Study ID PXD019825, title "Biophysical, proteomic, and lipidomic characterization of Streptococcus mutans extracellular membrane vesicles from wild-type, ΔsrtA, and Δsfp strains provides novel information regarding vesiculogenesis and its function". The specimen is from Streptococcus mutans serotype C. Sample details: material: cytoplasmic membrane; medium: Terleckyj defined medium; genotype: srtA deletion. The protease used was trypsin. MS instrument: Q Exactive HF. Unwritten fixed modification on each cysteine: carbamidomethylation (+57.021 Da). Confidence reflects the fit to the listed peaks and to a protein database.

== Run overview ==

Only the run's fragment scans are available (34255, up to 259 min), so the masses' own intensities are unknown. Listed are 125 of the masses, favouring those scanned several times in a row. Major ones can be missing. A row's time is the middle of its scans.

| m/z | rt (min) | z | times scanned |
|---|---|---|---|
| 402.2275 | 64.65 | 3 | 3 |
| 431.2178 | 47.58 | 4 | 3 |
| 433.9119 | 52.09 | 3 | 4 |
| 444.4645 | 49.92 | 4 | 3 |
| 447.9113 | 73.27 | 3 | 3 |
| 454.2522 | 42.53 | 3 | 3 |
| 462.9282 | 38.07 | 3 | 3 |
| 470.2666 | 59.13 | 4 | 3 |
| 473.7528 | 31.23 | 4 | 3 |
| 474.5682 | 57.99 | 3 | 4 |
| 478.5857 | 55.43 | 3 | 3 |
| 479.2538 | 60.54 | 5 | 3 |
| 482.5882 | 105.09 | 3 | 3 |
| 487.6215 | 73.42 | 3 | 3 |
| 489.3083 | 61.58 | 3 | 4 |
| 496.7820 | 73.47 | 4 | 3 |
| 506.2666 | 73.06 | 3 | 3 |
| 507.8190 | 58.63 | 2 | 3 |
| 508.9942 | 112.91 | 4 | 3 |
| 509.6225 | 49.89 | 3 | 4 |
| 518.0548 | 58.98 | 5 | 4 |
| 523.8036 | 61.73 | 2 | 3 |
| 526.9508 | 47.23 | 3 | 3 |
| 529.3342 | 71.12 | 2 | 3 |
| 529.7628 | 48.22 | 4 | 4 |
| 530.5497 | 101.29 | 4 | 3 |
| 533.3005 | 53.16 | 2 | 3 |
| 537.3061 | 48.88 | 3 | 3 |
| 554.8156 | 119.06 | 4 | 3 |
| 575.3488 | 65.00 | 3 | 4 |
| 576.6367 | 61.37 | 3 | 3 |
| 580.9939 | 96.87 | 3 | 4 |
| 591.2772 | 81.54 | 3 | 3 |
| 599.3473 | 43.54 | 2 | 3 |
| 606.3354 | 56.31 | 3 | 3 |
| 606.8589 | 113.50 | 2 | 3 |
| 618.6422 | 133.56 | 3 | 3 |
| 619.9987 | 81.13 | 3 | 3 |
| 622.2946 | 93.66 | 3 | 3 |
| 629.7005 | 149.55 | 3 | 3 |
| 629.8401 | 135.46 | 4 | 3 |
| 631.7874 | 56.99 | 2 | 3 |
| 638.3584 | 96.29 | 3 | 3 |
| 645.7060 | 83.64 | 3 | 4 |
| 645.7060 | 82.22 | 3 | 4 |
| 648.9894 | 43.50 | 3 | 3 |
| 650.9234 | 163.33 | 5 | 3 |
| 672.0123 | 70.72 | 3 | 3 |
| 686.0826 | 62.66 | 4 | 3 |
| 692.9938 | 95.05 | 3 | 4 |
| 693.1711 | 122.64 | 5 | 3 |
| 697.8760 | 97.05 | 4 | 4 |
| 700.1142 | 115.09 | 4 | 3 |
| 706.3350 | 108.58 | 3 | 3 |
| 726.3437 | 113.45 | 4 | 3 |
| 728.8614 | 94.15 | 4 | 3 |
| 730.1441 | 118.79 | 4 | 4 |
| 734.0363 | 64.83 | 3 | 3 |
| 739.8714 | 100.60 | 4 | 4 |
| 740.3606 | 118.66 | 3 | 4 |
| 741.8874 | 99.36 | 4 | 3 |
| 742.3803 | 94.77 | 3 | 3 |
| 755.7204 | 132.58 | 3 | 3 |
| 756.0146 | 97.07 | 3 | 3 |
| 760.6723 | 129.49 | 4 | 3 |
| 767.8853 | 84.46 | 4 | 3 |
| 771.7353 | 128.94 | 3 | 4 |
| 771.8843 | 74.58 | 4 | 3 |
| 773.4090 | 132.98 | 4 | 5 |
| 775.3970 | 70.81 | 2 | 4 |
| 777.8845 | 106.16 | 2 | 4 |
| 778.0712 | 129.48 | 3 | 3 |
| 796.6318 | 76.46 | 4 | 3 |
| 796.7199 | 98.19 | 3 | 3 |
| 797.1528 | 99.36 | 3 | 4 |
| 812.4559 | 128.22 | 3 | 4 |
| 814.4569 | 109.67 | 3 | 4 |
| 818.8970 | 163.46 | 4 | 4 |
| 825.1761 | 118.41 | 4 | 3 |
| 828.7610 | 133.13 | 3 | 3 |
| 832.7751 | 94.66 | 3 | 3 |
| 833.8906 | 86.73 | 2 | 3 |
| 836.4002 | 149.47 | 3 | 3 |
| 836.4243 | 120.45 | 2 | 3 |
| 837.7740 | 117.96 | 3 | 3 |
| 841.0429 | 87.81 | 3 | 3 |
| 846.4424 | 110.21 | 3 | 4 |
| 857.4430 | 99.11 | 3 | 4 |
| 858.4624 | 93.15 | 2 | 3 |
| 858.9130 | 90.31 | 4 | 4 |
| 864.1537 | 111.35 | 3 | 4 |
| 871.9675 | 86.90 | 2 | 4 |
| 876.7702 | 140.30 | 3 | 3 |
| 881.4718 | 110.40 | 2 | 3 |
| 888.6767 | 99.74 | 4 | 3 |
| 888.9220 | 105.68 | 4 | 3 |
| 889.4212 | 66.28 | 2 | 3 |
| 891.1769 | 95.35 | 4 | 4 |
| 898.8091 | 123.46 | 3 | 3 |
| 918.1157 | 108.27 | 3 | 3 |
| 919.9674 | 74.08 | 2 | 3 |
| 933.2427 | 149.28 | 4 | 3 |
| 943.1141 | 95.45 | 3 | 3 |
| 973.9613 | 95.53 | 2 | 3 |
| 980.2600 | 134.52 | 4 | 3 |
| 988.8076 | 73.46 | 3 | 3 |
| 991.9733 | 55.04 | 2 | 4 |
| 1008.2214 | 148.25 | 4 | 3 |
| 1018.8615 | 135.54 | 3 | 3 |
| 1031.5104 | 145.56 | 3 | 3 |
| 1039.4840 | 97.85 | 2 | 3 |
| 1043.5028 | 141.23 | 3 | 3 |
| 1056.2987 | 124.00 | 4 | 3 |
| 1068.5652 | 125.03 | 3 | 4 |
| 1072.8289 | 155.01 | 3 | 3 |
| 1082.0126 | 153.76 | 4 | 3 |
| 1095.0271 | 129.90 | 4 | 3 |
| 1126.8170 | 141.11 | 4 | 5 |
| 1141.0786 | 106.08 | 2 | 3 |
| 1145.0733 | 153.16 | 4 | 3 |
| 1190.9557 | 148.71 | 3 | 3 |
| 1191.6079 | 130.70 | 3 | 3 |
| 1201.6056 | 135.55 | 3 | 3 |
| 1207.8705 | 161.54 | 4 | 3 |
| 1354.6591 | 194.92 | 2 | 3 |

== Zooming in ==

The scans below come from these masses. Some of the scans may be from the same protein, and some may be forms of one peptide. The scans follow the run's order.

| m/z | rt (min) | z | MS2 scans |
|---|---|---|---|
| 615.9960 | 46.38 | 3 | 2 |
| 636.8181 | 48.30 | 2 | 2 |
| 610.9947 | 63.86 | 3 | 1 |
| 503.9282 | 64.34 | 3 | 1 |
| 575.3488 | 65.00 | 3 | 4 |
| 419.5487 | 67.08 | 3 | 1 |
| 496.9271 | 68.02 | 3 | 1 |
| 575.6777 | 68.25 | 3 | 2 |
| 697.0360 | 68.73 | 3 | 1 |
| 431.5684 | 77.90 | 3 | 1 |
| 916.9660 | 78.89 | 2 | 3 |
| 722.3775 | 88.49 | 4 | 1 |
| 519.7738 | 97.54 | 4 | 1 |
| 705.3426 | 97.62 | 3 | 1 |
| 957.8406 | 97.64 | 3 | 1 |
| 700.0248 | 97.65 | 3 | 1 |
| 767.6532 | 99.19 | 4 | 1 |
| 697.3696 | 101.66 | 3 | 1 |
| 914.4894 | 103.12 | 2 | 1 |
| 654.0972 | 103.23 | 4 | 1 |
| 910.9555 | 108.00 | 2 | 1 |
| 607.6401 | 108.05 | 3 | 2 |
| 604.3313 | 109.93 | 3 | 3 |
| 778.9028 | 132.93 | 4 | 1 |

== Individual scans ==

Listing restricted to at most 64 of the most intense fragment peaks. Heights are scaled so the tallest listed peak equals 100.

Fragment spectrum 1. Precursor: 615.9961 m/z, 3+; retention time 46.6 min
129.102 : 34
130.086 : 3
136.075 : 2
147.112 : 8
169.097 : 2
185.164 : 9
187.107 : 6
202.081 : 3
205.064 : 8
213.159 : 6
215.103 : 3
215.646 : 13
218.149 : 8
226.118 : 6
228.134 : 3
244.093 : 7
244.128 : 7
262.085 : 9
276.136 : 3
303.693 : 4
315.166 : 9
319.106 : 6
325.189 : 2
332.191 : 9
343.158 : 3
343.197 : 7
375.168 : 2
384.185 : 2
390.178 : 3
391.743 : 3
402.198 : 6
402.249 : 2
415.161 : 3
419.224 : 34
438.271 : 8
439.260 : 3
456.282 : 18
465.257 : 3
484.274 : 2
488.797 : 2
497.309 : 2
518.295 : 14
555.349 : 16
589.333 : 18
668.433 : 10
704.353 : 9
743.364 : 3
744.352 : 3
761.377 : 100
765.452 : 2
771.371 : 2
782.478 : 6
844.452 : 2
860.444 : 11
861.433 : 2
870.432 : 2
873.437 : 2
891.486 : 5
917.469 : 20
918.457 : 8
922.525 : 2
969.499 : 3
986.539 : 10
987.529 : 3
Best candidate: VDKIVLNM(ox)GVGDAVSNAK, 99%
Protein: Large ribosomal subunit protein uL5 (rplE, Q8DS25)
Labelled peaks: y1-18 = 129.102; y1-17 = 130.086; y1 = 147.112; internal IV-28 = 185.164; a2 = 187.107; internal SN = 202.081; internal M(ox)G = 205.064; internal IV = 213.159; b2 = 215.103; y2 = 218.149; internal LN = 228.134; internal GDA = 244.093; internal DK = 244.128; internal NM(ox) = 262.085; y3-17 = 315.166; internal NM(ox)G = 319.106; b3-18 = 325.189; y3 = 332.191; internal VGDA = 343.158; b3 = 343.197; internal LNM(ox) = 375.168; b7^2 = 391.743; y4-17 = 402.198; y4 = 419.224; b4-18 = 438.271; b4-17 = 439.260; b4 = 456.282; b8^2 = 465.257; y5 = 518.295; b5 = 555.349; y6 = 589.333; b6 = 668.433; y7 = 704.353; y8-18 = 743.364; y8-17 = 744.352; y8 = 761.377; b7-17 = 765.452; b7 = 782.478; y9 = 860.444; y10 = 917.469; b9-17 = 969.499; b9 = 986.539

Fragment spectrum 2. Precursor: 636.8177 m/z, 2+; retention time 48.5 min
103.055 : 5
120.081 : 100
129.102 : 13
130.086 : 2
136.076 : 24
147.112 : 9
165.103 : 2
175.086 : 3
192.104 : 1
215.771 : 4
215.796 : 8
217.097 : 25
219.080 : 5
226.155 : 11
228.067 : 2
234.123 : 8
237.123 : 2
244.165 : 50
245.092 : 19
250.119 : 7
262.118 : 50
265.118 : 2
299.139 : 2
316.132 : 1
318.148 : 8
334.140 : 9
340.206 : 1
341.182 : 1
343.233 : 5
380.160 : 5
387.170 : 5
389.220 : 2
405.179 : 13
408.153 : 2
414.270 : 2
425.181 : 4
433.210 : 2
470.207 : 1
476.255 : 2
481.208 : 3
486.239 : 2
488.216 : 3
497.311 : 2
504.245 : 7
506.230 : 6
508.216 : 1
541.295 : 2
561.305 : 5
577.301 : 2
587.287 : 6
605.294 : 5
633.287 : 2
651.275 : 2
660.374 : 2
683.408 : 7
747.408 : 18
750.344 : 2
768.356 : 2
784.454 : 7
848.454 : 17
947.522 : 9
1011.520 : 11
Best candidate: FNYTSVM(ox)AVPK, 99%
Protein: Large ribosomal subunit protein uL5 (rplE, Q8DS25)
Labelled peaks: F immonium = 120.081; y1-18 = 129.102; y1-17 = 130.086; Y immonium = 136.076; y1 = 147.112; internal M(ox)A = 219.080; y2-18 = 226.155; a2 = 234.123; internal YT-28 = 237.123; y2 = 244.165; b2-17 = 245.092; b2 = 262.118; internal YT = 265.118; internal SVM(ox)-18 = 316.132; internal VM(ox)A = 318.148; internal SVM(ox) = 334.140; y3 = 343.233; internal SVM(ox)A = 405.179; b3-17 = 408.153; y4 = 414.270; b3 = 425.181; y5-64 = 497.311; b4-18 = 508.216; y5 = 561.305; y6 = 660.374; y7-64 = 683.408; y7 = 747.408; y8-64 = 784.454; y8 = 848.454; y9-64 = 947.522; y9 = 1011.520

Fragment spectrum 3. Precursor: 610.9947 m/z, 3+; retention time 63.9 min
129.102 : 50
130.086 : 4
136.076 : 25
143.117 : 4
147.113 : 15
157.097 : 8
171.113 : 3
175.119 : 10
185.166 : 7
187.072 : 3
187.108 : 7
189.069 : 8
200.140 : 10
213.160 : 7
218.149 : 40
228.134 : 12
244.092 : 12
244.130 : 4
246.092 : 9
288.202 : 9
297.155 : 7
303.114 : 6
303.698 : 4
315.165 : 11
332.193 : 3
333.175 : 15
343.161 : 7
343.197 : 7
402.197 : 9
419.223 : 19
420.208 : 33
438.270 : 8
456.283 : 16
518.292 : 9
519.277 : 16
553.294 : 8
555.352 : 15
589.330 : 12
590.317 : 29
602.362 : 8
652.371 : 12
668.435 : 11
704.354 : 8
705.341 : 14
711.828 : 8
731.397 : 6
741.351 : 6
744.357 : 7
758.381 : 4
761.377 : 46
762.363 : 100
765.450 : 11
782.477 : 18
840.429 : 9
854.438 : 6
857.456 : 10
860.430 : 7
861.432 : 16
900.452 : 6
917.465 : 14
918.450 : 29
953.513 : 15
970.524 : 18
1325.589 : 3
Relative to scan 1, the neutral mass is about 15.00 Da lighter. Shared peaks include that scan's b3, b4, b5, b6, b7, y1 and y2.
Best candidate: VDKIVLNMGVGDAVSN(deam)AK, 95%
Protein: Large ribosomal subunit protein uL5 (rplE, Q8DS25)
Labelled peaks: y1-18 = 129.102; y1-17 = 130.086; internal AV-28 = 143.117; y1 = 147.113; internal GV = 157.097; internal AV = 171.113; internal IV-28 = 185.166; internal DA = 187.072; a2 = 187.108; internal MG = 189.069; y2-18 = 200.140; internal IV = 213.160; y2 = 218.149; internal LN = 228.134; internal GDA = 244.092; internal DK = 244.130; internal NM = 246.092; internal NMG = 303.114; y3-18 = 315.165; y3 = 333.175; internal VGDA = 343.161; b3 = 343.197; y4-18 = 402.197; y4 = 420.208; b4-18 = 438.270; b4 = 456.283; y5 = 519.277; b5 = 555.352; y6 = 590.317; b6 = 668.435; y7 = 705.341; y8-18 = 744.357; y8 = 762.363; b7-17 = 765.450; b7 = 782.477; y9 = 861.432; y10-18 = 900.452; y10 = 918.450; b9-17 = 953.513

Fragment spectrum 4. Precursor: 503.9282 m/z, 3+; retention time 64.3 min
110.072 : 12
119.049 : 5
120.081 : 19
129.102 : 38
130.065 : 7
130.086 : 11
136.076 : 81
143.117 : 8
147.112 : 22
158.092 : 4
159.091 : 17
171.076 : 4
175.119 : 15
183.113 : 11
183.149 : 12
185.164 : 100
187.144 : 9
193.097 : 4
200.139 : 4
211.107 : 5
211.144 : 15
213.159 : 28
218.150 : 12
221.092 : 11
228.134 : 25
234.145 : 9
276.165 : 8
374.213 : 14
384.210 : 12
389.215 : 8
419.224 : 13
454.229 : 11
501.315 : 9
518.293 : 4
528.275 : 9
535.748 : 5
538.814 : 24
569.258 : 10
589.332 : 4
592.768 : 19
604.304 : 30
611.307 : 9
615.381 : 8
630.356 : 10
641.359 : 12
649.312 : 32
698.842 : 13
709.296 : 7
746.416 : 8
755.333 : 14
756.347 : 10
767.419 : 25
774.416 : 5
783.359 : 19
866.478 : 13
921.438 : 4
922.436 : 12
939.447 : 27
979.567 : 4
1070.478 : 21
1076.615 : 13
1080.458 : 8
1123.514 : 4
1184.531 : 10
Relative to scan 1, this peptide measures about 336.20 Da lighter. The peaks in common include scan 1's y1, y2, y4, y5 and y6.
Best candidate: IVLNMGVGDAVSNAK plus a sodium ion in place of a proton (+21.982 Da), site not determined, 90%
Protein: Large ribosomal subunit protein uL5 (rplE, Q8DS25)
Labelled peaks: y1-18 = 129.102; y1-17 = 130.086; y1 = 147.112; a2 = 185.164; y2-18 = 200.139; b2 = 213.159; y2 = 218.150; y4 = 419.224; y5 = 518.293; y11^2 = 535.748; y6 = 589.332; y12^2 = 592.768; y13^2 = 649.312; y14^2 = 698.842; b8-17 = 767.419; y8 = 783.359; b9 = 921.438; y10 = 939.447; y11 = 1070.478; y12 = 1184.531

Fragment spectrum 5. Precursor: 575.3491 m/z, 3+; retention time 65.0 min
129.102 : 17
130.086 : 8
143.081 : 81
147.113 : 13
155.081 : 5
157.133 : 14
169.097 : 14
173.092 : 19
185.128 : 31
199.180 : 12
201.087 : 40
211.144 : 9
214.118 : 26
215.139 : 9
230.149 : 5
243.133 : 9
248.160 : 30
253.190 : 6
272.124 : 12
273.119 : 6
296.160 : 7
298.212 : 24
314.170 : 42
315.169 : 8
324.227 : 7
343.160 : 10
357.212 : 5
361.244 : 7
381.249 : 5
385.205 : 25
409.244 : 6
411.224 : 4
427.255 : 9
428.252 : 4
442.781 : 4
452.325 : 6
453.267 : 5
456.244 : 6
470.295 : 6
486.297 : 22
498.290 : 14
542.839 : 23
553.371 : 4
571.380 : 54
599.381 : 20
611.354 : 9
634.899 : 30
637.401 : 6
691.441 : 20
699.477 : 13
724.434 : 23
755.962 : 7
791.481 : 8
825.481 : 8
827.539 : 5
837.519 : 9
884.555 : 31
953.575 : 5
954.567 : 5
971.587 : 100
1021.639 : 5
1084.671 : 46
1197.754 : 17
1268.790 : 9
Best candidate: AAAELALISGQKPLITK, 99%
Protein: Large ribosomal subunit protein uL5 (rplE, Q8DS25)
Labelled peaks: y1-18 = 129.102; y1-17 = 130.086; b2 = 143.081; y1 = 147.113; internal LA-28 = 157.133; internal AE-28 = 173.092; internal LA = 185.128; internal AE = 201.087; internal PL = 211.144; b3 = 214.118; internal IT = 215.139; y2-18 = 230.149; internal EL = 243.133; y2 = 248.160; internal AAE = 272.124; internal SGQ = 273.119; internal AEL-18 = 296.160; internal LAL = 298.212; internal AEL = 314.170; internal PLI = 324.227; b4 = 343.160; y3 = 361.244; internal AAEL = 385.205; internal ELAL = 427.255; a5 = 428.252; y8^2 = 442.781; internal KPLI = 452.325; b5 = 456.244; y9^2 = 486.297; y10^2 = 542.839; y5-18 = 553.371; y5 = 571.380; y11^2 = 599.381; y12^2 = 634.899; y13^2 = 691.441; y6 = 699.477; y14^2 = 755.962; y15^2 = 791.481; y7 = 827.539; y8 = 884.555; y9-18 = 953.575; y9-17 = 954.567; y9 = 971.587; y10 = 1084.671; y11 = 1197.754; y12 = 1268.790

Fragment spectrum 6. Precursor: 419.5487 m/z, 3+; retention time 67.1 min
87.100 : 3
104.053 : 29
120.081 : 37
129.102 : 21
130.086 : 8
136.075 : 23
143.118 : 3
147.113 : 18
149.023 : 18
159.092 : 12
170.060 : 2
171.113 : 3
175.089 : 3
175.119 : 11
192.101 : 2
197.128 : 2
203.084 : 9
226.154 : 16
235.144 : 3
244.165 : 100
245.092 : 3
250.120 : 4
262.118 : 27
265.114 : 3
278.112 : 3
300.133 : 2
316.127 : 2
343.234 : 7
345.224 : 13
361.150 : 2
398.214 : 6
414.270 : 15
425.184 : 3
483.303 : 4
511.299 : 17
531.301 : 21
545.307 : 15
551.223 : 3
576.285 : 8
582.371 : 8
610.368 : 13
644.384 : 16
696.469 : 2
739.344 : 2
Relative to scan 2, the neutral mass is about 16.00 Da lighter. The peaks in common include scan 2's b2, b3, y1, y2, y3 and y4. Shifted by that mass: that scan's y5 to 545.307, y6 to 644.384.
Best candidate: FNYTSVMAVPK, 99%
Protein: Large ribosomal subunit protein uL5 (rplE, Q8DS25)
Labelled peaks: M immonium = 104.053; F immonium = 120.081; y1-18 = 129.102; y1-17 = 130.086; Y immonium = 136.075; internal AV-28 = 143.118; y1 = 147.113; internal AV = 171.113; internal MA-28 = 175.089; internal VP = 197.128; internal MA = 203.084; y2-18 = 226.154; y2 = 244.165; b2-17 = 245.092; internal NY-28 = 250.120; b2 = 262.118; internal NY = 278.112; y3 = 343.234; y4 = 414.270; b3 = 425.184; y5 = 545.307; y6 = 644.384
Apparently also in the isolation window: RGPSLVIWGIR (3+, m/z 418.59): y1 = 175.119; y3 = 345.224; b4 = 398.214; b5 = 511.299; y4 = 531.301; b6 = 610.368

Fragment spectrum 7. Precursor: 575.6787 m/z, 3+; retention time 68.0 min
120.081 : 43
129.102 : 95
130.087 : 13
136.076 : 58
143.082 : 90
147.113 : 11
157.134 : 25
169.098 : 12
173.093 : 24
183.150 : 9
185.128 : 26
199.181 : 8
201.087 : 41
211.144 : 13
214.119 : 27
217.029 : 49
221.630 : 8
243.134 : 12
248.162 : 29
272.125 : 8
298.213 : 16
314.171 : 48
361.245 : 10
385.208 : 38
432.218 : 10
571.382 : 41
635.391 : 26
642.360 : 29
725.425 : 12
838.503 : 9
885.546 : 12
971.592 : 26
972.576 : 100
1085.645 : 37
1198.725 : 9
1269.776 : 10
Against scan 5, this peptide measures about 0.99 Da heavier. Shared peaks include scan 5's b2, b3, y1, y2, y3 and y5. Moved by the same mass: that scan's y8 to 885.546, y9 to 972.576, y10 to 1085.645, y11 to 1198.725, y12 to 1269.776.
Best candidate: AAAELALISGQ(deam)KPLITK, 95%
Protein: Large ribosomal subunit protein uL5 (rplE, Q8DS25)
Labelled peaks: y1-18 = 129.102; y1-17 = 130.087; b2 = 143.082; y1 = 147.113; internal LA-28 = 157.134; internal AE-28 = 173.093; internal PL-28 = 183.150; internal LA = 185.128; internal AE = 201.087; internal PL = 211.144; b3 = 214.119; internal EL = 243.134; y2 = 248.162; internal AAE = 272.125; internal LAL = 298.213; internal AEL = 314.171; y3 = 361.245; internal AAEL = 385.208; y5 = 571.382; y12^2 = 635.391; y8 = 885.546; y9 = 972.576; y10 = 1085.645; y11 = 1198.725; y12 = 1269.776

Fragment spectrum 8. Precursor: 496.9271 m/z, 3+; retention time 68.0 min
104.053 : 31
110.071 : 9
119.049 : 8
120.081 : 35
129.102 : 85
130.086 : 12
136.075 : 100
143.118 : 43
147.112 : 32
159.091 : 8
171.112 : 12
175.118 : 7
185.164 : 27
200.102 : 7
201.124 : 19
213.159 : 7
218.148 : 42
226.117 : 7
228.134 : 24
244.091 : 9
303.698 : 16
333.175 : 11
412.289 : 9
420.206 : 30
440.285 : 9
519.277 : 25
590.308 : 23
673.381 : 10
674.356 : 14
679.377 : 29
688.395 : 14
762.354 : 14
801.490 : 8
Relative to scan 3, this peptide measures about 342.20 Da lighter. The peaks in common include scan 3's y1, y2, y3, y4, y5, y6 and y8. Shifted by that mass: that scan's b7 to 440.285 (b4 here).
Best candidate: IVLNMGVGDAVSN(deam)AK, 99%
Protein: Large ribosomal subunit protein uL5 (rplE, Q8DS25)
Labelled peaks: M immonium = 104.053; y1-18 = 129.102; y1-17 = 130.086; y1 = 147.112; a2 = 185.164; y2-17 = 201.124; b2 = 213.159; y2 = 218.148; internal GDA = 244.091; y3 = 333.175; a4 = 412.289; y4 = 420.206; b4 = 440.285; y5 = 519.277; y6 = 590.308; y8 = 762.354

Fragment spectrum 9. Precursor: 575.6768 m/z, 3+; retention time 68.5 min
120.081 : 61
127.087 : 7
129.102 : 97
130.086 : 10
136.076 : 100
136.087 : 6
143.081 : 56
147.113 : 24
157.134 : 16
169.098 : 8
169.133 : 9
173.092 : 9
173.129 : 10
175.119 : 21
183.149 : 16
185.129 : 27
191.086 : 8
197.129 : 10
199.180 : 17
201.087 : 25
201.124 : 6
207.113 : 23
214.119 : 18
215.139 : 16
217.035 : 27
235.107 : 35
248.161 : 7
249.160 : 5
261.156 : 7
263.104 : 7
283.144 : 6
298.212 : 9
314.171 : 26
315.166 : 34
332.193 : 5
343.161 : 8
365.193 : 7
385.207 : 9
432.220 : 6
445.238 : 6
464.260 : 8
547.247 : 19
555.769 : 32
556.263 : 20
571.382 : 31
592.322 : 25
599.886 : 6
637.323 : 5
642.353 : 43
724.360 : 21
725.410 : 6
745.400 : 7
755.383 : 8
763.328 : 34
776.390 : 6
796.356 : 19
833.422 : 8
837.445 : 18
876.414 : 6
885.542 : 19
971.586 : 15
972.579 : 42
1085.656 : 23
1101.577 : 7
The same precursor as scan 7. The peaks in common include that scan's b2, b3, y1, y2, y5, y8, y9 and y10.
Best candidate: AAAELALISGQ(deam)KPLITK, 95%
Protein: Large ribosomal subunit protein uL5 (rplE, Q8DS25)
Labelled peaks: y1-18 = 129.102; y1-17 = 130.086; b2 = 143.081; y1 = 147.113; b3 = 214.119; y2 = 248.161; a4 = 315.166; b4 = 343.161; y5 = 571.382; y8 = 885.542; y9 = 972.579; y10 = 1085.656

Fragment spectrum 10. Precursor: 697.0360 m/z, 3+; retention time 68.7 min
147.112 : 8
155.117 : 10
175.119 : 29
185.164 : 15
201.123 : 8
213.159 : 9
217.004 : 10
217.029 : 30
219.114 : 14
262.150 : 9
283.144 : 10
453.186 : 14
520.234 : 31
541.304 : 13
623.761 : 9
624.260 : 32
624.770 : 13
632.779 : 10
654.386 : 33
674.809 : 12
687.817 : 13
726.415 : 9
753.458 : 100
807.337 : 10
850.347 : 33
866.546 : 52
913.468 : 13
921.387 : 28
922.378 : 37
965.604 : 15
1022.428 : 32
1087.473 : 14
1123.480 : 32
Best candidate: VRGLDIVIVTTANTDEESR with an M+1 precursor, 99%
Protein: Large ribosomal subunit protein uL5 (rplE, Q8DS25)
Labelled peaks: y1 = 175.119; internal IV-28 = 185.164; internal VT = 201.123; internal IV = 213.159; y2 = 262.150; y4 = 520.234; b5 = 541.304; b6 = 654.386; b7 = 753.458; y7 = 850.347; b8 = 866.546; y8 = 921.387; b9 = 965.604; y9 = 1022.428; y10 = 1123.480

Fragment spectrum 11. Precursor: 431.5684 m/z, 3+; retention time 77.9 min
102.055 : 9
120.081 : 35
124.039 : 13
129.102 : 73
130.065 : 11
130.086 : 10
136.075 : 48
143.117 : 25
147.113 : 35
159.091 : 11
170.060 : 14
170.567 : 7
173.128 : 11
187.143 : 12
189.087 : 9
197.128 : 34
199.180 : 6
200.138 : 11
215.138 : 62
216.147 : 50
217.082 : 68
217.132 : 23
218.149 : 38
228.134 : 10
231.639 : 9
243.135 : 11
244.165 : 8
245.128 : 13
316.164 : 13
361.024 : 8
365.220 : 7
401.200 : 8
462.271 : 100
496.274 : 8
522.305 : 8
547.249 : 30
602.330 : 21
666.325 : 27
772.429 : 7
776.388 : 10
Best candidate: ELLTGLGM(ox)PFAK, 99%
Protein: Large ribosomal subunit protein uL5 (rplE, Q8DS25)
Labelled peaks: a1 = 102.055; F immonium = 120.081; y1-18 = 129.102; y1-17 = 130.086; y1 = 147.113; y2-18 = 200.138; a2 = 215.138; y2 = 218.149; internal GLG = 228.134; y4^2 = 231.639; b2 = 243.135; internal PFA = 316.164; y3 = 365.220; y4 = 462.271; b5-18 = 496.274; y6-64 = 602.330; y6 = 666.325; y8-64 = 772.429

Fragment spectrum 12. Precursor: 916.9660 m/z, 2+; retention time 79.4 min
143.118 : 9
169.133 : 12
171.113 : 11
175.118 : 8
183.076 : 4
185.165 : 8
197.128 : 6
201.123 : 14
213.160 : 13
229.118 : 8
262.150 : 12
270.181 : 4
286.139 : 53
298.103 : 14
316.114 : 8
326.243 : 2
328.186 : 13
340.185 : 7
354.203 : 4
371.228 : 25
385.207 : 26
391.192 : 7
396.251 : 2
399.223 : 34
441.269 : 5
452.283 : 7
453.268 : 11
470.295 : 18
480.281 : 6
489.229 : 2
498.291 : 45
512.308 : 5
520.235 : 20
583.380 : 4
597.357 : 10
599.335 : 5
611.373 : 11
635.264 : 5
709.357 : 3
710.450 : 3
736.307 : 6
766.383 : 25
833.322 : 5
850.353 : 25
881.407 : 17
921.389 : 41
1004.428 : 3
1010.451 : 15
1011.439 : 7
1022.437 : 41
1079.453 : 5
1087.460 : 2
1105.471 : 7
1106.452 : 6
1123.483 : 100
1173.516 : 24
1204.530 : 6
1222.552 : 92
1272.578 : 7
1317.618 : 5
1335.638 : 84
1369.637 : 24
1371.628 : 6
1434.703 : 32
Best candidate: GLDIVIVTTANTDEESR, 99%
Protein: Large ribosomal subunit protein uL5 (rplE, Q8DS25)
Labelled peaks: a2 = 143.118; b2 = 171.113; y1 = 175.118; internal IV-28 = 185.165; internal VT = 201.123; internal IV = 213.160; internal LD = 229.118; y2 = 262.150; b3 = 286.139; internal IVI = 326.243; internal DIV = 328.186; a4 = 371.228; y3 = 391.192; b4 = 399.223; internal LDIV = 441.269; a5 = 470.295; b5-18 = 480.281; b5 = 498.291; y4 = 520.235; a6 = 583.380; b6 = 611.373; y5 = 635.264; b7 = 710.450; y6 = 736.307; y7-17 = 833.322; y7 = 850.353; y8 = 921.389; y9-18 = 1004.428; y9 = 1022.437; y10-18 = 1105.471; y10-17 = 1106.452; y10 = 1123.483; y11 = 1222.552; y12-18 = 1317.618; y12 = 1335.638; y13 = 1434.703

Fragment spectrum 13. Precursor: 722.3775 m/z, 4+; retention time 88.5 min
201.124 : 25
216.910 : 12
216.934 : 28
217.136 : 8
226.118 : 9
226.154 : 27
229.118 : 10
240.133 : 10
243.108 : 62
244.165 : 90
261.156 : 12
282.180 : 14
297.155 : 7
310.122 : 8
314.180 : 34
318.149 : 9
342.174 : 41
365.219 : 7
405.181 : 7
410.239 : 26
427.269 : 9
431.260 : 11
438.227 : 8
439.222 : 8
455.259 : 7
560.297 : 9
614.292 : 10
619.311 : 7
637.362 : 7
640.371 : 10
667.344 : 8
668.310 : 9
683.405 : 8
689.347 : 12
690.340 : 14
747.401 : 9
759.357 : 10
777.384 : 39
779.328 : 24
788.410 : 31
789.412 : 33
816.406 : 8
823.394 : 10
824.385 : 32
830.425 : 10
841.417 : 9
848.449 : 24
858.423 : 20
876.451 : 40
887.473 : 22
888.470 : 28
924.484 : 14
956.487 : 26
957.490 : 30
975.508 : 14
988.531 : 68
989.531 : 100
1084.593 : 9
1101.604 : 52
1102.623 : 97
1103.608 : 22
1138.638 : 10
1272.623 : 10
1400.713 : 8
Compared with scan 2, this peptide measures about 1613.86 Da heavier. Recurring here: that scan's y2, y7 and y8.
Best candidate: EKYLNEVVPALTEKFNYTSVM(ox)AVPK, 90%
Protein: Large ribosomal subunit protein uL5 (rplE, Q8DS25)
Labelled peaks: y2-18 = 226.154; b2-18 = 240.133; y2 = 244.165; internal PAL = 282.180; internal VM(ox)A = 318.149; y7-64 = 683.405; y7 = 747.401; b6-18 = 759.357; y8 = 848.449; b7-18 = 858.423; y17^2 = 956.487; b8-18 = 957.490; b8 = 975.508; y11 = 1272.623; y12 = 1400.713

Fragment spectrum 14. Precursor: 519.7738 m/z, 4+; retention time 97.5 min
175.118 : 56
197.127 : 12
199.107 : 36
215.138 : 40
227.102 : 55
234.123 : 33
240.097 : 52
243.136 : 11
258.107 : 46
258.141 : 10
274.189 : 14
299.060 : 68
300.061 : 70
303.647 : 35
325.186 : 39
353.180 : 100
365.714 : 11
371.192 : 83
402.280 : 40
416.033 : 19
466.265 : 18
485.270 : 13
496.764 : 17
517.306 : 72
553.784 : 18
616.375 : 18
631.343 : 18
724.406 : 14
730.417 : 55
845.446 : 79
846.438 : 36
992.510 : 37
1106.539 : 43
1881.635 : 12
Best candidate: EQLIFPEINFDNVDKVR, 99%
Protein: Large ribosomal subunit protein uL5 (rplE, Q8DS25)
Labelled peaks: y1 = 175.118; internal PE-28 = 199.107; internal PE = 227.102; b2-18 = 240.097; b2 = 258.107; y2 = 274.189; b3-18 = 353.180; y6^2 = 365.714; b3 = 371.192; y3 = 402.280; b4-18 = 466.265; y8^2 = 496.764; y4 = 517.306; y9^2 = 553.784; y5 = 616.375; b5 = 631.343; y6 = 730.417; y7 = 845.446; y8 = 992.510; y9 = 1106.539

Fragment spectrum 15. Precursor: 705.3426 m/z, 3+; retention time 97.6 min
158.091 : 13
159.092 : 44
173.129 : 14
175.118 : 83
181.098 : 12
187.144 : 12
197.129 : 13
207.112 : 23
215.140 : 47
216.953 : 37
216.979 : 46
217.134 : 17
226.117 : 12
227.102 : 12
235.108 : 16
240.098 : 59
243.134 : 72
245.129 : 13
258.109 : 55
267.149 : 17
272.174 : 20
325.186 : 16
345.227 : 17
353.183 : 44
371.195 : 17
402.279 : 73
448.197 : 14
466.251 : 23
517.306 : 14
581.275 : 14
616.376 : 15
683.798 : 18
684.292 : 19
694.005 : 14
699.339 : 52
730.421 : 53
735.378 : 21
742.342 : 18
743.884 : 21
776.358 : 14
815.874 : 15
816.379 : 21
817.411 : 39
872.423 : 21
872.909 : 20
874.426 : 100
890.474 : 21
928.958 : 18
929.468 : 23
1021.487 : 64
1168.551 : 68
Against scan 14, this peptide measures about 37.94 Da heavier. The peaks in common include scan 14's b2, b3, y1, y3, y4, y5 and y6.
Best candidate: EQLIFPEINFDNVDKVR plus a calcium ion in place of two protons (+37.947 Da), site not determined, 90%
Protein: Large ribosomal subunit protein uL5 (rplE, Q8DS25)
Labelled peaks: y1-17 = 158.091; y1 = 175.118; b2-18 = 240.098; b2 = 258.109; b3-18 = 353.183; b3 = 371.195; y3 = 402.279; y4 = 517.306; y5 = 616.376; precursor-18^3 = 699.339; y6 = 730.421; y12^2 = 742.342; y13^2 = 815.874; y13^2 iso1 = 816.379; y14^2 = 872.423; y15^2 = 928.958

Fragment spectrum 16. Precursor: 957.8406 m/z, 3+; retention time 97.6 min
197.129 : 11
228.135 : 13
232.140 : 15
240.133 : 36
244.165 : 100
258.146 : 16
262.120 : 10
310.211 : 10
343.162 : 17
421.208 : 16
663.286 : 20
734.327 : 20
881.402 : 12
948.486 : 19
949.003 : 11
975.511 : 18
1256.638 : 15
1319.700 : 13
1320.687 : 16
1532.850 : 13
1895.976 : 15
Best candidate: EKYLNEVVPALTEKFNYTSVMAVPK with an M+1 precursor, 60%
Protein: Large ribosomal subunit protein uL5 (rplE, Q8DS25), if the peptide is right
Labelled peaks: internal VP = 197.129; internal LN = 228.135; b2-18 = 240.133; y2 = 244.165; b2 = 258.146; internal FN = 262.120; internal NEV = 343.162; b3 = 421.208; y17^2 = 948.486; b8 = 975.511; y11 = 1256.638; y17 = 1895.976

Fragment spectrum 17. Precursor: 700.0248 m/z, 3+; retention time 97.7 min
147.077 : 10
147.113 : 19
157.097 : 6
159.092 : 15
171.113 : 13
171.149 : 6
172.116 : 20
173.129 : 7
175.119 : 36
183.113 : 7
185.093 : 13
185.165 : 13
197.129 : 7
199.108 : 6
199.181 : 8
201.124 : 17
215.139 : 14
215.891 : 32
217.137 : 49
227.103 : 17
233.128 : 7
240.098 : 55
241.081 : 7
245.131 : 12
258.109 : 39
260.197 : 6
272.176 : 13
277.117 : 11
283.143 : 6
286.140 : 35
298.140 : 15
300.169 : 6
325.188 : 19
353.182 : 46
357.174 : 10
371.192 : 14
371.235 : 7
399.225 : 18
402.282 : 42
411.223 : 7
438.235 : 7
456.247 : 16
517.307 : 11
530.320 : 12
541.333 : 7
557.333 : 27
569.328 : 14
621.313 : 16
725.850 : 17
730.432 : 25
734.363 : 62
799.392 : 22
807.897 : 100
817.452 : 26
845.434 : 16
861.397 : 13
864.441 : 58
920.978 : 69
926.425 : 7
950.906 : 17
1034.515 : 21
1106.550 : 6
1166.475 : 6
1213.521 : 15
Relative to scan 14, the neutral mass is about 21.99 Da heavier. Recurring here: that scan's b2, b3, y1, y3 and y4.
Best candidate: EQLIFPEINFDNVDKVR and a sodium ion in place of a proton (+21.982 Da), position not fixed by the fragments, 90%
Protein: Large ribosomal subunit protein uL5 (rplE, Q8DS25)
Labelled peaks: y1 = 175.119; b2-18 = 240.098; b2-17 = 241.081; b2 = 258.109; b3-18 = 353.182; b3 = 371.192; y3 = 402.282; y4 = 517.307; y12-17^2 = 725.850; y12^2 = 734.363; y13-17^2 = 799.392; y13^2 = 807.897; y14^2 = 864.441; y15^2 = 920.978; b9 = 1106.550

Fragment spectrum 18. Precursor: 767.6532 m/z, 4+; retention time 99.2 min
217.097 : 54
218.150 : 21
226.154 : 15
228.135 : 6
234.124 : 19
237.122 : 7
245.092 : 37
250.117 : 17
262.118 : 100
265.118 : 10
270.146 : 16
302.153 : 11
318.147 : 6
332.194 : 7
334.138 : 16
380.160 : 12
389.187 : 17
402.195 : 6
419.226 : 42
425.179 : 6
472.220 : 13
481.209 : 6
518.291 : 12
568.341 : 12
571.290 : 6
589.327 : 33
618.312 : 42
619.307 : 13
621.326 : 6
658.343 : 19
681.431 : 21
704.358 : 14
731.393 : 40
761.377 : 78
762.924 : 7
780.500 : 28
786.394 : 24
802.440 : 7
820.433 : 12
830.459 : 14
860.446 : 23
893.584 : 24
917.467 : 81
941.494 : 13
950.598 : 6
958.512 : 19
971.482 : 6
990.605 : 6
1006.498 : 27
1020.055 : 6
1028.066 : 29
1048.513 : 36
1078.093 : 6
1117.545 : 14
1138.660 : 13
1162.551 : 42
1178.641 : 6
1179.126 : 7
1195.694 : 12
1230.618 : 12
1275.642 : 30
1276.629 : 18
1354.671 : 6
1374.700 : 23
Relative to scan 1, this peptide measures about 1221.62 Da heavier. The peaks in common include scan 1's y3, y4, y5, y6, y7, y8, y9 and y10.
Best candidate: FNYTSVMAVPKVDKIVLNMGVGDAVSNAK, 99%
Protein: Large ribosomal subunit protein uL5 (rplE, Q8DS25)
Labelled peaks: y2 = 218.150; internal PK = 226.154; internal LN = 228.135; a2 = 234.124; internal YT-28 = 237.122; b2-17 = 245.092; b2 = 262.118; internal YT = 265.118; internal VMA = 302.153; internal SVM = 318.147; y3 = 332.194; internal SVMA = 389.187; y4-17 = 402.195; y4 = 419.226; b3 = 425.179; y5 = 518.291; internal PKVDK = 568.341; y6 = 589.327; internal PKVDKI = 681.431; y7 = 704.358; y8 = 761.377; y9 = 860.446; y10 = 917.467; y20^2 = 1028.066; y11 = 1048.513; y12 = 1162.551; y23^2 = 1178.641; y13 = 1275.642; y14 = 1374.700

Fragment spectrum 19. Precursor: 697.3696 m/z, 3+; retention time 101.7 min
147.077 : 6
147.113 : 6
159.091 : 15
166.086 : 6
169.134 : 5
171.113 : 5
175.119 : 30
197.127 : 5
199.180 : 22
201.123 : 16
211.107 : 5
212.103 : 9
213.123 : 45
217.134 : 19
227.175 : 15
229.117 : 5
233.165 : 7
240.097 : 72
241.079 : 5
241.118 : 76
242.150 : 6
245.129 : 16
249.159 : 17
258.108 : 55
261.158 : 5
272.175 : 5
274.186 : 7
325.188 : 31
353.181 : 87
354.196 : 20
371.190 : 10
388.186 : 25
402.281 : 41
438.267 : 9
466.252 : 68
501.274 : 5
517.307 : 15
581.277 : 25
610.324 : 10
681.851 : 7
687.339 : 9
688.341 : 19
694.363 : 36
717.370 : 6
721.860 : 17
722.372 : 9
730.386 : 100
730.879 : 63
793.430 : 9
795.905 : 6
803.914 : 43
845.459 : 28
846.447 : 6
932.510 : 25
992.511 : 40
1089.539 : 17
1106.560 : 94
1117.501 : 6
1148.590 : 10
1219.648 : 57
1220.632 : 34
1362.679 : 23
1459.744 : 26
Compared with scan 14, this peptide measures about 14.02 Da heavier. Recurring here: scan 14's b3, y1, y2, y3, y4, y7, y8 and y9.
Best candidate: EQLIFPE(me)INFDNVDKVR, 90%
Protein: Large ribosomal subunit protein uL5 (rplE, Q8DS25)
Labelled peaks: y1 = 175.119; internal LI-28 = 199.180; internal PE(me)-28 = 213.123; internal FP-28 = 217.134; internal LI = 227.175; internal IF-28 = 233.165; b2-18 = 240.097; b2-17 = 241.079; internal PE(me) = 241.118; internal QL = 242.150; internal FP = 245.129; b2 = 258.108; internal IF = 261.158; y2 = 274.186; b3-18 = 353.181; b3 = 371.190; internal FPE(me) = 388.186; y3 = 402.281; internal IFPE(me) = 501.274; y4 = 517.307; y10^2 = 610.324; y11^2 = 681.851; y12-17^2 = 721.860; y12^2 = 730.386; y13^2 = 803.914; y7 = 845.459; y8 = 992.511; y9-17 = 1089.539; y9 = 1106.560; y10 = 1219.648; y11 = 1362.679; y12 = 1459.744

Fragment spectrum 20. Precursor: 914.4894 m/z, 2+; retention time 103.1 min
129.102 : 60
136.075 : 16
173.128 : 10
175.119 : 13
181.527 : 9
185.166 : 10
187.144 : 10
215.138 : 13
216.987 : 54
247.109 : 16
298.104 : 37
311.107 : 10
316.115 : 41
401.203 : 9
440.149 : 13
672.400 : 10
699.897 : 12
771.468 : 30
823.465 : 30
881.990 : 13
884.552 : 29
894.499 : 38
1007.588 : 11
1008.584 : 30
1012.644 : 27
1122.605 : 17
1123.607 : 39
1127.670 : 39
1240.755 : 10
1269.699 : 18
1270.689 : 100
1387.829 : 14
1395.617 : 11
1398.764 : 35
Best candidate: M(ox)YEFLDKLVTVSLPR with an M+1 precursor, 99%
Protein: Large ribosomal subunit protein uL5 (rplE, Q8DS25)
Labelled peaks: Y immonium = 136.075; y1 = 175.119; b2-64 = 247.109; b2 = 311.107; b3 = 440.149; y6 = 672.400; y7 = 771.468; precursor-64^2 = 881.990; y8 = 884.552; y9 = 1012.644; y10 = 1127.670; y11 = 1240.755; y12 = 1387.829

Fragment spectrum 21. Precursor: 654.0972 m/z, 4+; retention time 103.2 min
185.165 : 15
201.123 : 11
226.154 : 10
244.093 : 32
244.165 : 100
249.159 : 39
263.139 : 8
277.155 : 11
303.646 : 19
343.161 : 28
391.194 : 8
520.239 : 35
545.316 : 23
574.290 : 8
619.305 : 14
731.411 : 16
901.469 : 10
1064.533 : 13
Best candidate: YLNEVVPALTEKFNYTSVMAVPK, 90%
Protein: Large ribosomal subunit protein uL5 (rplE, Q8DS25)
Labelled peaks: y2-18 = 226.154; internal NE = 244.093; y2 = 244.165; a2 = 249.159; b2 = 277.155; internal NEV = 343.161; b3 = 391.194; b4 = 520.239; y5 = 545.316; b5 = 619.305; y7 = 731.411

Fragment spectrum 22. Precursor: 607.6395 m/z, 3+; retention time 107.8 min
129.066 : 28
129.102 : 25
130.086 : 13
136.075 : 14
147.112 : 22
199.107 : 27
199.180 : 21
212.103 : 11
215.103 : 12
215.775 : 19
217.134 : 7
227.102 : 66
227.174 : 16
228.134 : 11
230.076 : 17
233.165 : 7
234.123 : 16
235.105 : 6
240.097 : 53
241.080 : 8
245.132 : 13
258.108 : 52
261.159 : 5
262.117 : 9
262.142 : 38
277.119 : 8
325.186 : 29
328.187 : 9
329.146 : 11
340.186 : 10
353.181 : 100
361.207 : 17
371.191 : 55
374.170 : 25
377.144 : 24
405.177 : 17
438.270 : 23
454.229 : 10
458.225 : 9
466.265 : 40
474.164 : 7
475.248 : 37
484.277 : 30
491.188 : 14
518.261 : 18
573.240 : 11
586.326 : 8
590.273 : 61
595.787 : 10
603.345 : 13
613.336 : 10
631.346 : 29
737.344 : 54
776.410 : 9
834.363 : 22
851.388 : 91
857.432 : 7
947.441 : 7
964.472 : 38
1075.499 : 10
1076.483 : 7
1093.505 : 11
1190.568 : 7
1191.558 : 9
Compared with scan 14, the neutral mass is about 255.17 Da lighter. Shared peaks include scan 14's b2, b3 and b5. Shifted by that mass: that scan's y3 to 147.112 (y1 here), y4 to 262.142 (y2 here), y5 to 361.207 (y3 here), y6 to 475.248 (y4 here), y7 to 590.273 (y5 here).
Best candidate: EQLIFPEINFDNVDK, 99%
Protein: Large ribosomal subunit protein uL5 (rplE, Q8DS25)
Labelled peaks: y1-18 = 129.102; y1-17 = 130.086; y1 = 147.112; internal PE-28 = 199.107; internal LI-28 = 199.180; internal VD = 215.103; internal PE = 227.102; internal LI = 227.174; internal IN = 228.134; internal DN = 230.076; internal IF-28 = 233.165; internal NF-28 = 234.123; b2-18 = 240.097; b2-17 = 241.080; b2 = 258.108; internal IF = 261.159; internal NF = 262.117; y2 = 262.142; internal DNV = 329.146; internal PEI = 340.186; b3-18 = 353.181; y3 = 361.207; b3 = 371.191; internal FPE = 374.170; internal NFD = 377.144; internal PEIN = 454.229; y4-17 = 458.225; b4-18 = 466.265; y4 = 475.248; b4 = 484.277; internal NFDN = 491.188; y5 = 590.273; y10^2 = 595.787; a5 = 603.345; b5-18 = 613.336; b5 = 631.346; y6 = 737.344; y7-17 = 834.363; y7 = 851.388; b7 = 857.432; y8-17 = 947.441; y8 = 964.472; y9-18 = 1075.499; y9-17 = 1076.483; y9 = 1093.505; y10 = 1190.568

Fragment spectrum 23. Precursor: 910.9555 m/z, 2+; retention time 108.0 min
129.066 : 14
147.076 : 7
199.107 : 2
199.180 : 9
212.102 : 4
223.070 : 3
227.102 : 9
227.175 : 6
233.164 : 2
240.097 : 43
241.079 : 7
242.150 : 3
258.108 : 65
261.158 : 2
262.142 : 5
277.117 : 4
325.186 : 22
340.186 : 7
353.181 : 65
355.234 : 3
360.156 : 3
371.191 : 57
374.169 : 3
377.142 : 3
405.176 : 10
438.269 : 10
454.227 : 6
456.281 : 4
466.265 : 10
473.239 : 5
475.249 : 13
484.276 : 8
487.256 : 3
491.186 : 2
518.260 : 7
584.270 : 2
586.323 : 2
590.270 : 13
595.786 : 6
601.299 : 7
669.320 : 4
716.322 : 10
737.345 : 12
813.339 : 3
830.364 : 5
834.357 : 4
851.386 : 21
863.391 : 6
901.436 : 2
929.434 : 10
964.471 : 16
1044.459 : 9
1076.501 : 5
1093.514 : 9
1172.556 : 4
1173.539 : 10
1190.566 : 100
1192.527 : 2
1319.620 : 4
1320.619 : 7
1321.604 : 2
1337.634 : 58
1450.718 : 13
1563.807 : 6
Same neutral mass as scan 22, in a different charge state and at about the same time. Recurring here: scan 22's y4, y5, y6, y7, y8, y9, y10 and y10^2.
Best candidate: EQLIFPEINFDNVDK, 99%
Protein: Large ribosomal subunit protein uL5 (rplE, Q8DS25)
Labelled peaks: internal PE-28 = 199.107; internal LI-28 = 199.180; internal PE = 227.102; internal LI = 227.175; internal IF-28 = 233.164; b2-18 = 240.097; b2-17 = 241.079; internal QL = 242.150; b2 = 258.108; internal IF = 261.158; y2 = 262.142; internal PEI = 340.186; b3-18 = 353.181; internal QLI = 355.234; b3 = 371.191; internal FPE = 374.169; internal NFD = 377.142; internal PEIN = 454.227; a4 = 456.281; b4-18 = 466.265; y4 = 475.249; b4 = 484.276; internal IFPE = 487.256; internal NFDN = 491.186; y5 = 590.270; y10^2 = 595.786; internal PEINF = 601.299; y11^2 = 669.320; internal PEINFD = 716.322; y6 = 737.345; y7-17 = 834.357; y7 = 851.386; y8 = 964.471; y9 = 1093.514; y10-18 = 1172.556; y10-17 = 1173.539; y10 = 1190.566; y11-18 = 1319.620; y11 = 1337.634; y12 = 1450.718; y13 = 1563.807

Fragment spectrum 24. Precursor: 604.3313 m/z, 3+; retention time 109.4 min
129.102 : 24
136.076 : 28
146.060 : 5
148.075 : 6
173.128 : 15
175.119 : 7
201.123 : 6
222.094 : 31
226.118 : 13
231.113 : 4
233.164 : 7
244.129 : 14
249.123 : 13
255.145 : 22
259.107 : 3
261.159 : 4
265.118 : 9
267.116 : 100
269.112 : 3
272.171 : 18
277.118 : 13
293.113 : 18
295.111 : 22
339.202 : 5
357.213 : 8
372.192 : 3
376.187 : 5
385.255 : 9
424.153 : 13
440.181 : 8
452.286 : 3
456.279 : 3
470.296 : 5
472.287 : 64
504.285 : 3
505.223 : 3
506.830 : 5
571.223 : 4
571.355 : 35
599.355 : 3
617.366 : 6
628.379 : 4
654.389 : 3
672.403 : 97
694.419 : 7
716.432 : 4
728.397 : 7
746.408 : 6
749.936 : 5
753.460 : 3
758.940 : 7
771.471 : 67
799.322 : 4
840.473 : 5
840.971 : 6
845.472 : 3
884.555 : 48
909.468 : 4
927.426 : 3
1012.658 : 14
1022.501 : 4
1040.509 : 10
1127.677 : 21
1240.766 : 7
Best candidate: MYEFLDKLVTVSLPR, 99%
Protein: Large ribosomal subunit protein uL5 (rplE, Q8DS25)
Labelled peaks: Y immonium = 136.076; internal VT-28 = 173.128; y1 = 175.119; internal VT = 201.123; internal FL-28 = 233.164; internal DK = 244.129; internal EF-28 = 249.123; y2-17 = 255.145; internal EF-18 = 259.107; internal FL = 261.159; internal YE-28 = 265.118; a2 = 267.116; y2 = 272.171; internal EF = 277.118; internal YE = 293.113; b2 = 295.111; internal LDK = 357.213; internal FLD = 376.187; y3 = 385.255; b3 = 424.153; internal YEF = 440.181; internal DKLV = 456.279; internal LDKL = 470.296; y4 = 472.287; internal FLDK = 504.285; y9^2 = 506.830; b4 = 571.223; y5 = 571.355; y6-18 = 654.389; y6 = 672.403; y12^2 = 694.419; y13-18^2 = 749.936; y7-18 = 753.460; y13^2 = 758.940; y7 = 771.471; y14^2 = 840.473; y14^2 iso1 = 840.971; y8 = 884.555; b7 = 927.426; y9 = 1012.658; b8-18 = 1022.501; b8 = 1040.509; y10 = 1127.677; y11 = 1240.766

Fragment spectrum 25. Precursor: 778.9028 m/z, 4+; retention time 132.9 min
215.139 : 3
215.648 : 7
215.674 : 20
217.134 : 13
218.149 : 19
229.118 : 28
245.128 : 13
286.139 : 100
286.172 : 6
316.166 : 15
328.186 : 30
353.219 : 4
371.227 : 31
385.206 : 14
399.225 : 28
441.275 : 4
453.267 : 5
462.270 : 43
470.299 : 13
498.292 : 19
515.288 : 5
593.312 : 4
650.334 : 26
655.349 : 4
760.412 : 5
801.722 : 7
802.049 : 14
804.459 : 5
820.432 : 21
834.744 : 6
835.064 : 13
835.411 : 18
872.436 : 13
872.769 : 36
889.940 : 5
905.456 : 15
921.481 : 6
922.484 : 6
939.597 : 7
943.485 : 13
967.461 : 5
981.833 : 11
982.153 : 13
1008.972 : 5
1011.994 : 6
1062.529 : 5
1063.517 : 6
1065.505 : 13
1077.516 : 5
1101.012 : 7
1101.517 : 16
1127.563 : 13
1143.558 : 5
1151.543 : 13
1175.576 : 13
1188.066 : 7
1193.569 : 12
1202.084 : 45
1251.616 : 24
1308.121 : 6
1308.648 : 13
Compared with scan 12, the neutral mass is about 1279.66 Da heavier. Recurring here: scan 12's b3, b4 and b5.
Best candidate: GLDIVIVTTANTDEESRELLTGLGMPFAK, carrying a sodium ion in place of a proton (+21.982 Da) at an undetermined site, 90%
Protein: Large ribosomal subunit protein uL5 (rplE, Q8DS25)
Labelled peaks: internal LT = 215.139; internal PF-28 = 217.134; y2 = 218.149; internal LD = 229.118; internal PF = 245.128; b3 = 286.139; internal PFA = 316.166; internal DIV = 328.186; a4 = 371.227; b4 = 399.225; y4 = 462.270; a5 = 470.299; b5 = 498.292; y5 = 593.312; y6 = 650.334; y14^2 = 760.412; y22^3 = 801.722; y22^3 iso1 = 802.049; y8 = 820.432; y23^3 = 834.744; y24^3 = 872.436; y24^3 iso1 = 872.769; y25^3 = 905.456; y9 = 921.481; y9 iso1 = 922.484; y19^2 = 1065.505; y20^2 = 1101.012; y20^2 iso1 = 1101.517; y21^2 = 1151.543; b22^2 = 1175.576; y22-17^2 = 1193.569; y22^2 = 1202.084; y23^2 = 1251.616

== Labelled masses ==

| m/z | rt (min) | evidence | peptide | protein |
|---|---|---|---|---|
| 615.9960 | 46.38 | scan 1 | VDKIVLNM(ox)GVGDAVSNAK | rplE |
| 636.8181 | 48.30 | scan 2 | FNYTSVM(ox)AVPK | rplE |
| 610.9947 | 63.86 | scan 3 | VDKIVLNMGVGDAVSN(deam)AK | rplE |
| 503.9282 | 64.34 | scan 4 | IVLNMGVGDAVSNAK + a sodium ion in place of a proton (+21.982 Da) (site open) | rplE |
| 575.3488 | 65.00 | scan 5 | AAAELALISGQKPLITK | rplE |
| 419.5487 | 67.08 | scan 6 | FNYTSVMAVPK | rplE |
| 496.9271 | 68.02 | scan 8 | IVLNMGVGDAVSN(deam)AK | rplE |
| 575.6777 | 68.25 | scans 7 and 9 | AAAELALISGQ(deam)KPLITK | rplE |
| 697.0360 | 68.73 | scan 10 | VRGLDIVIVTTANTDEESR with an M+1 precursor | rplE |
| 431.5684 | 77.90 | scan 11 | ELLTGLGM(ox)PFAK | rplE |
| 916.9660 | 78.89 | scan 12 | GLDIVIVTTANTDEESR | rplE |
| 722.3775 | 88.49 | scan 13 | EKYLNEVVPALTEKFNYTSVM(ox)AVPK | rplE |
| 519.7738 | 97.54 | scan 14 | EQLIFPEINFDNVDKVR | rplE |
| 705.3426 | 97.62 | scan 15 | EQLIFPEINFDNVDKVR plus a calcium ion in place of two protons (+37.947 Da), site not determined | rplE |
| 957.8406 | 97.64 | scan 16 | EKYLNEVVPALTEKFNYTSVMAVPK with an M+1 precursor (uncertain) | rplE, if the peptide is right |
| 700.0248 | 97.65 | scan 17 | EQLIFPEINFDNVDKVR + a sodium ion in place of a proton (+21.982 Da) (site open) | rplE |
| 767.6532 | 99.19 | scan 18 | FNYTSVMAVPKVDKIVLNMGVGDAVSNAK | rplE |
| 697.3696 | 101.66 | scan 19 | EQLIFPE(me)INFDNVDKVR | rplE |
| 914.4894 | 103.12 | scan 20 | M(ox)YEFLDKLVTVSLPR with an M+1 precursor | rplE |
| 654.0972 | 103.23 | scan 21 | YLNEVVPALTEKFNYTSVMAVPK | rplE |
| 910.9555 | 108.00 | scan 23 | EQLIFPEINFDNVDK | rplE |
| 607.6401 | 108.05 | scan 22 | EQLIFPEINFDNVDK | rplE |
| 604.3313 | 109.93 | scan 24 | MYEFLDKLVTVSLPR | rplE |
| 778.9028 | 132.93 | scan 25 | GLDIVIVTTANTDEESRELLTGLGMPFAK with a sodium ion in place of a proton (+21.982 Da) (unlocalised) | rplE |

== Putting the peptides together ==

- Scans 1, 2, 3, 4, 5, 6, 7, 8, 9, 10, 11, 12, 13, 14, 15, 17, 18, 19, 20, 21, 22, 23, 24 and 25: 14 peptides of Large ribosomal subunit protein uL5 (rplE, Q8DS25). These scans cover residues 7-49, 54-70, 97-111 and 135-180 of its 180 residues. Scan 16 may belong here too.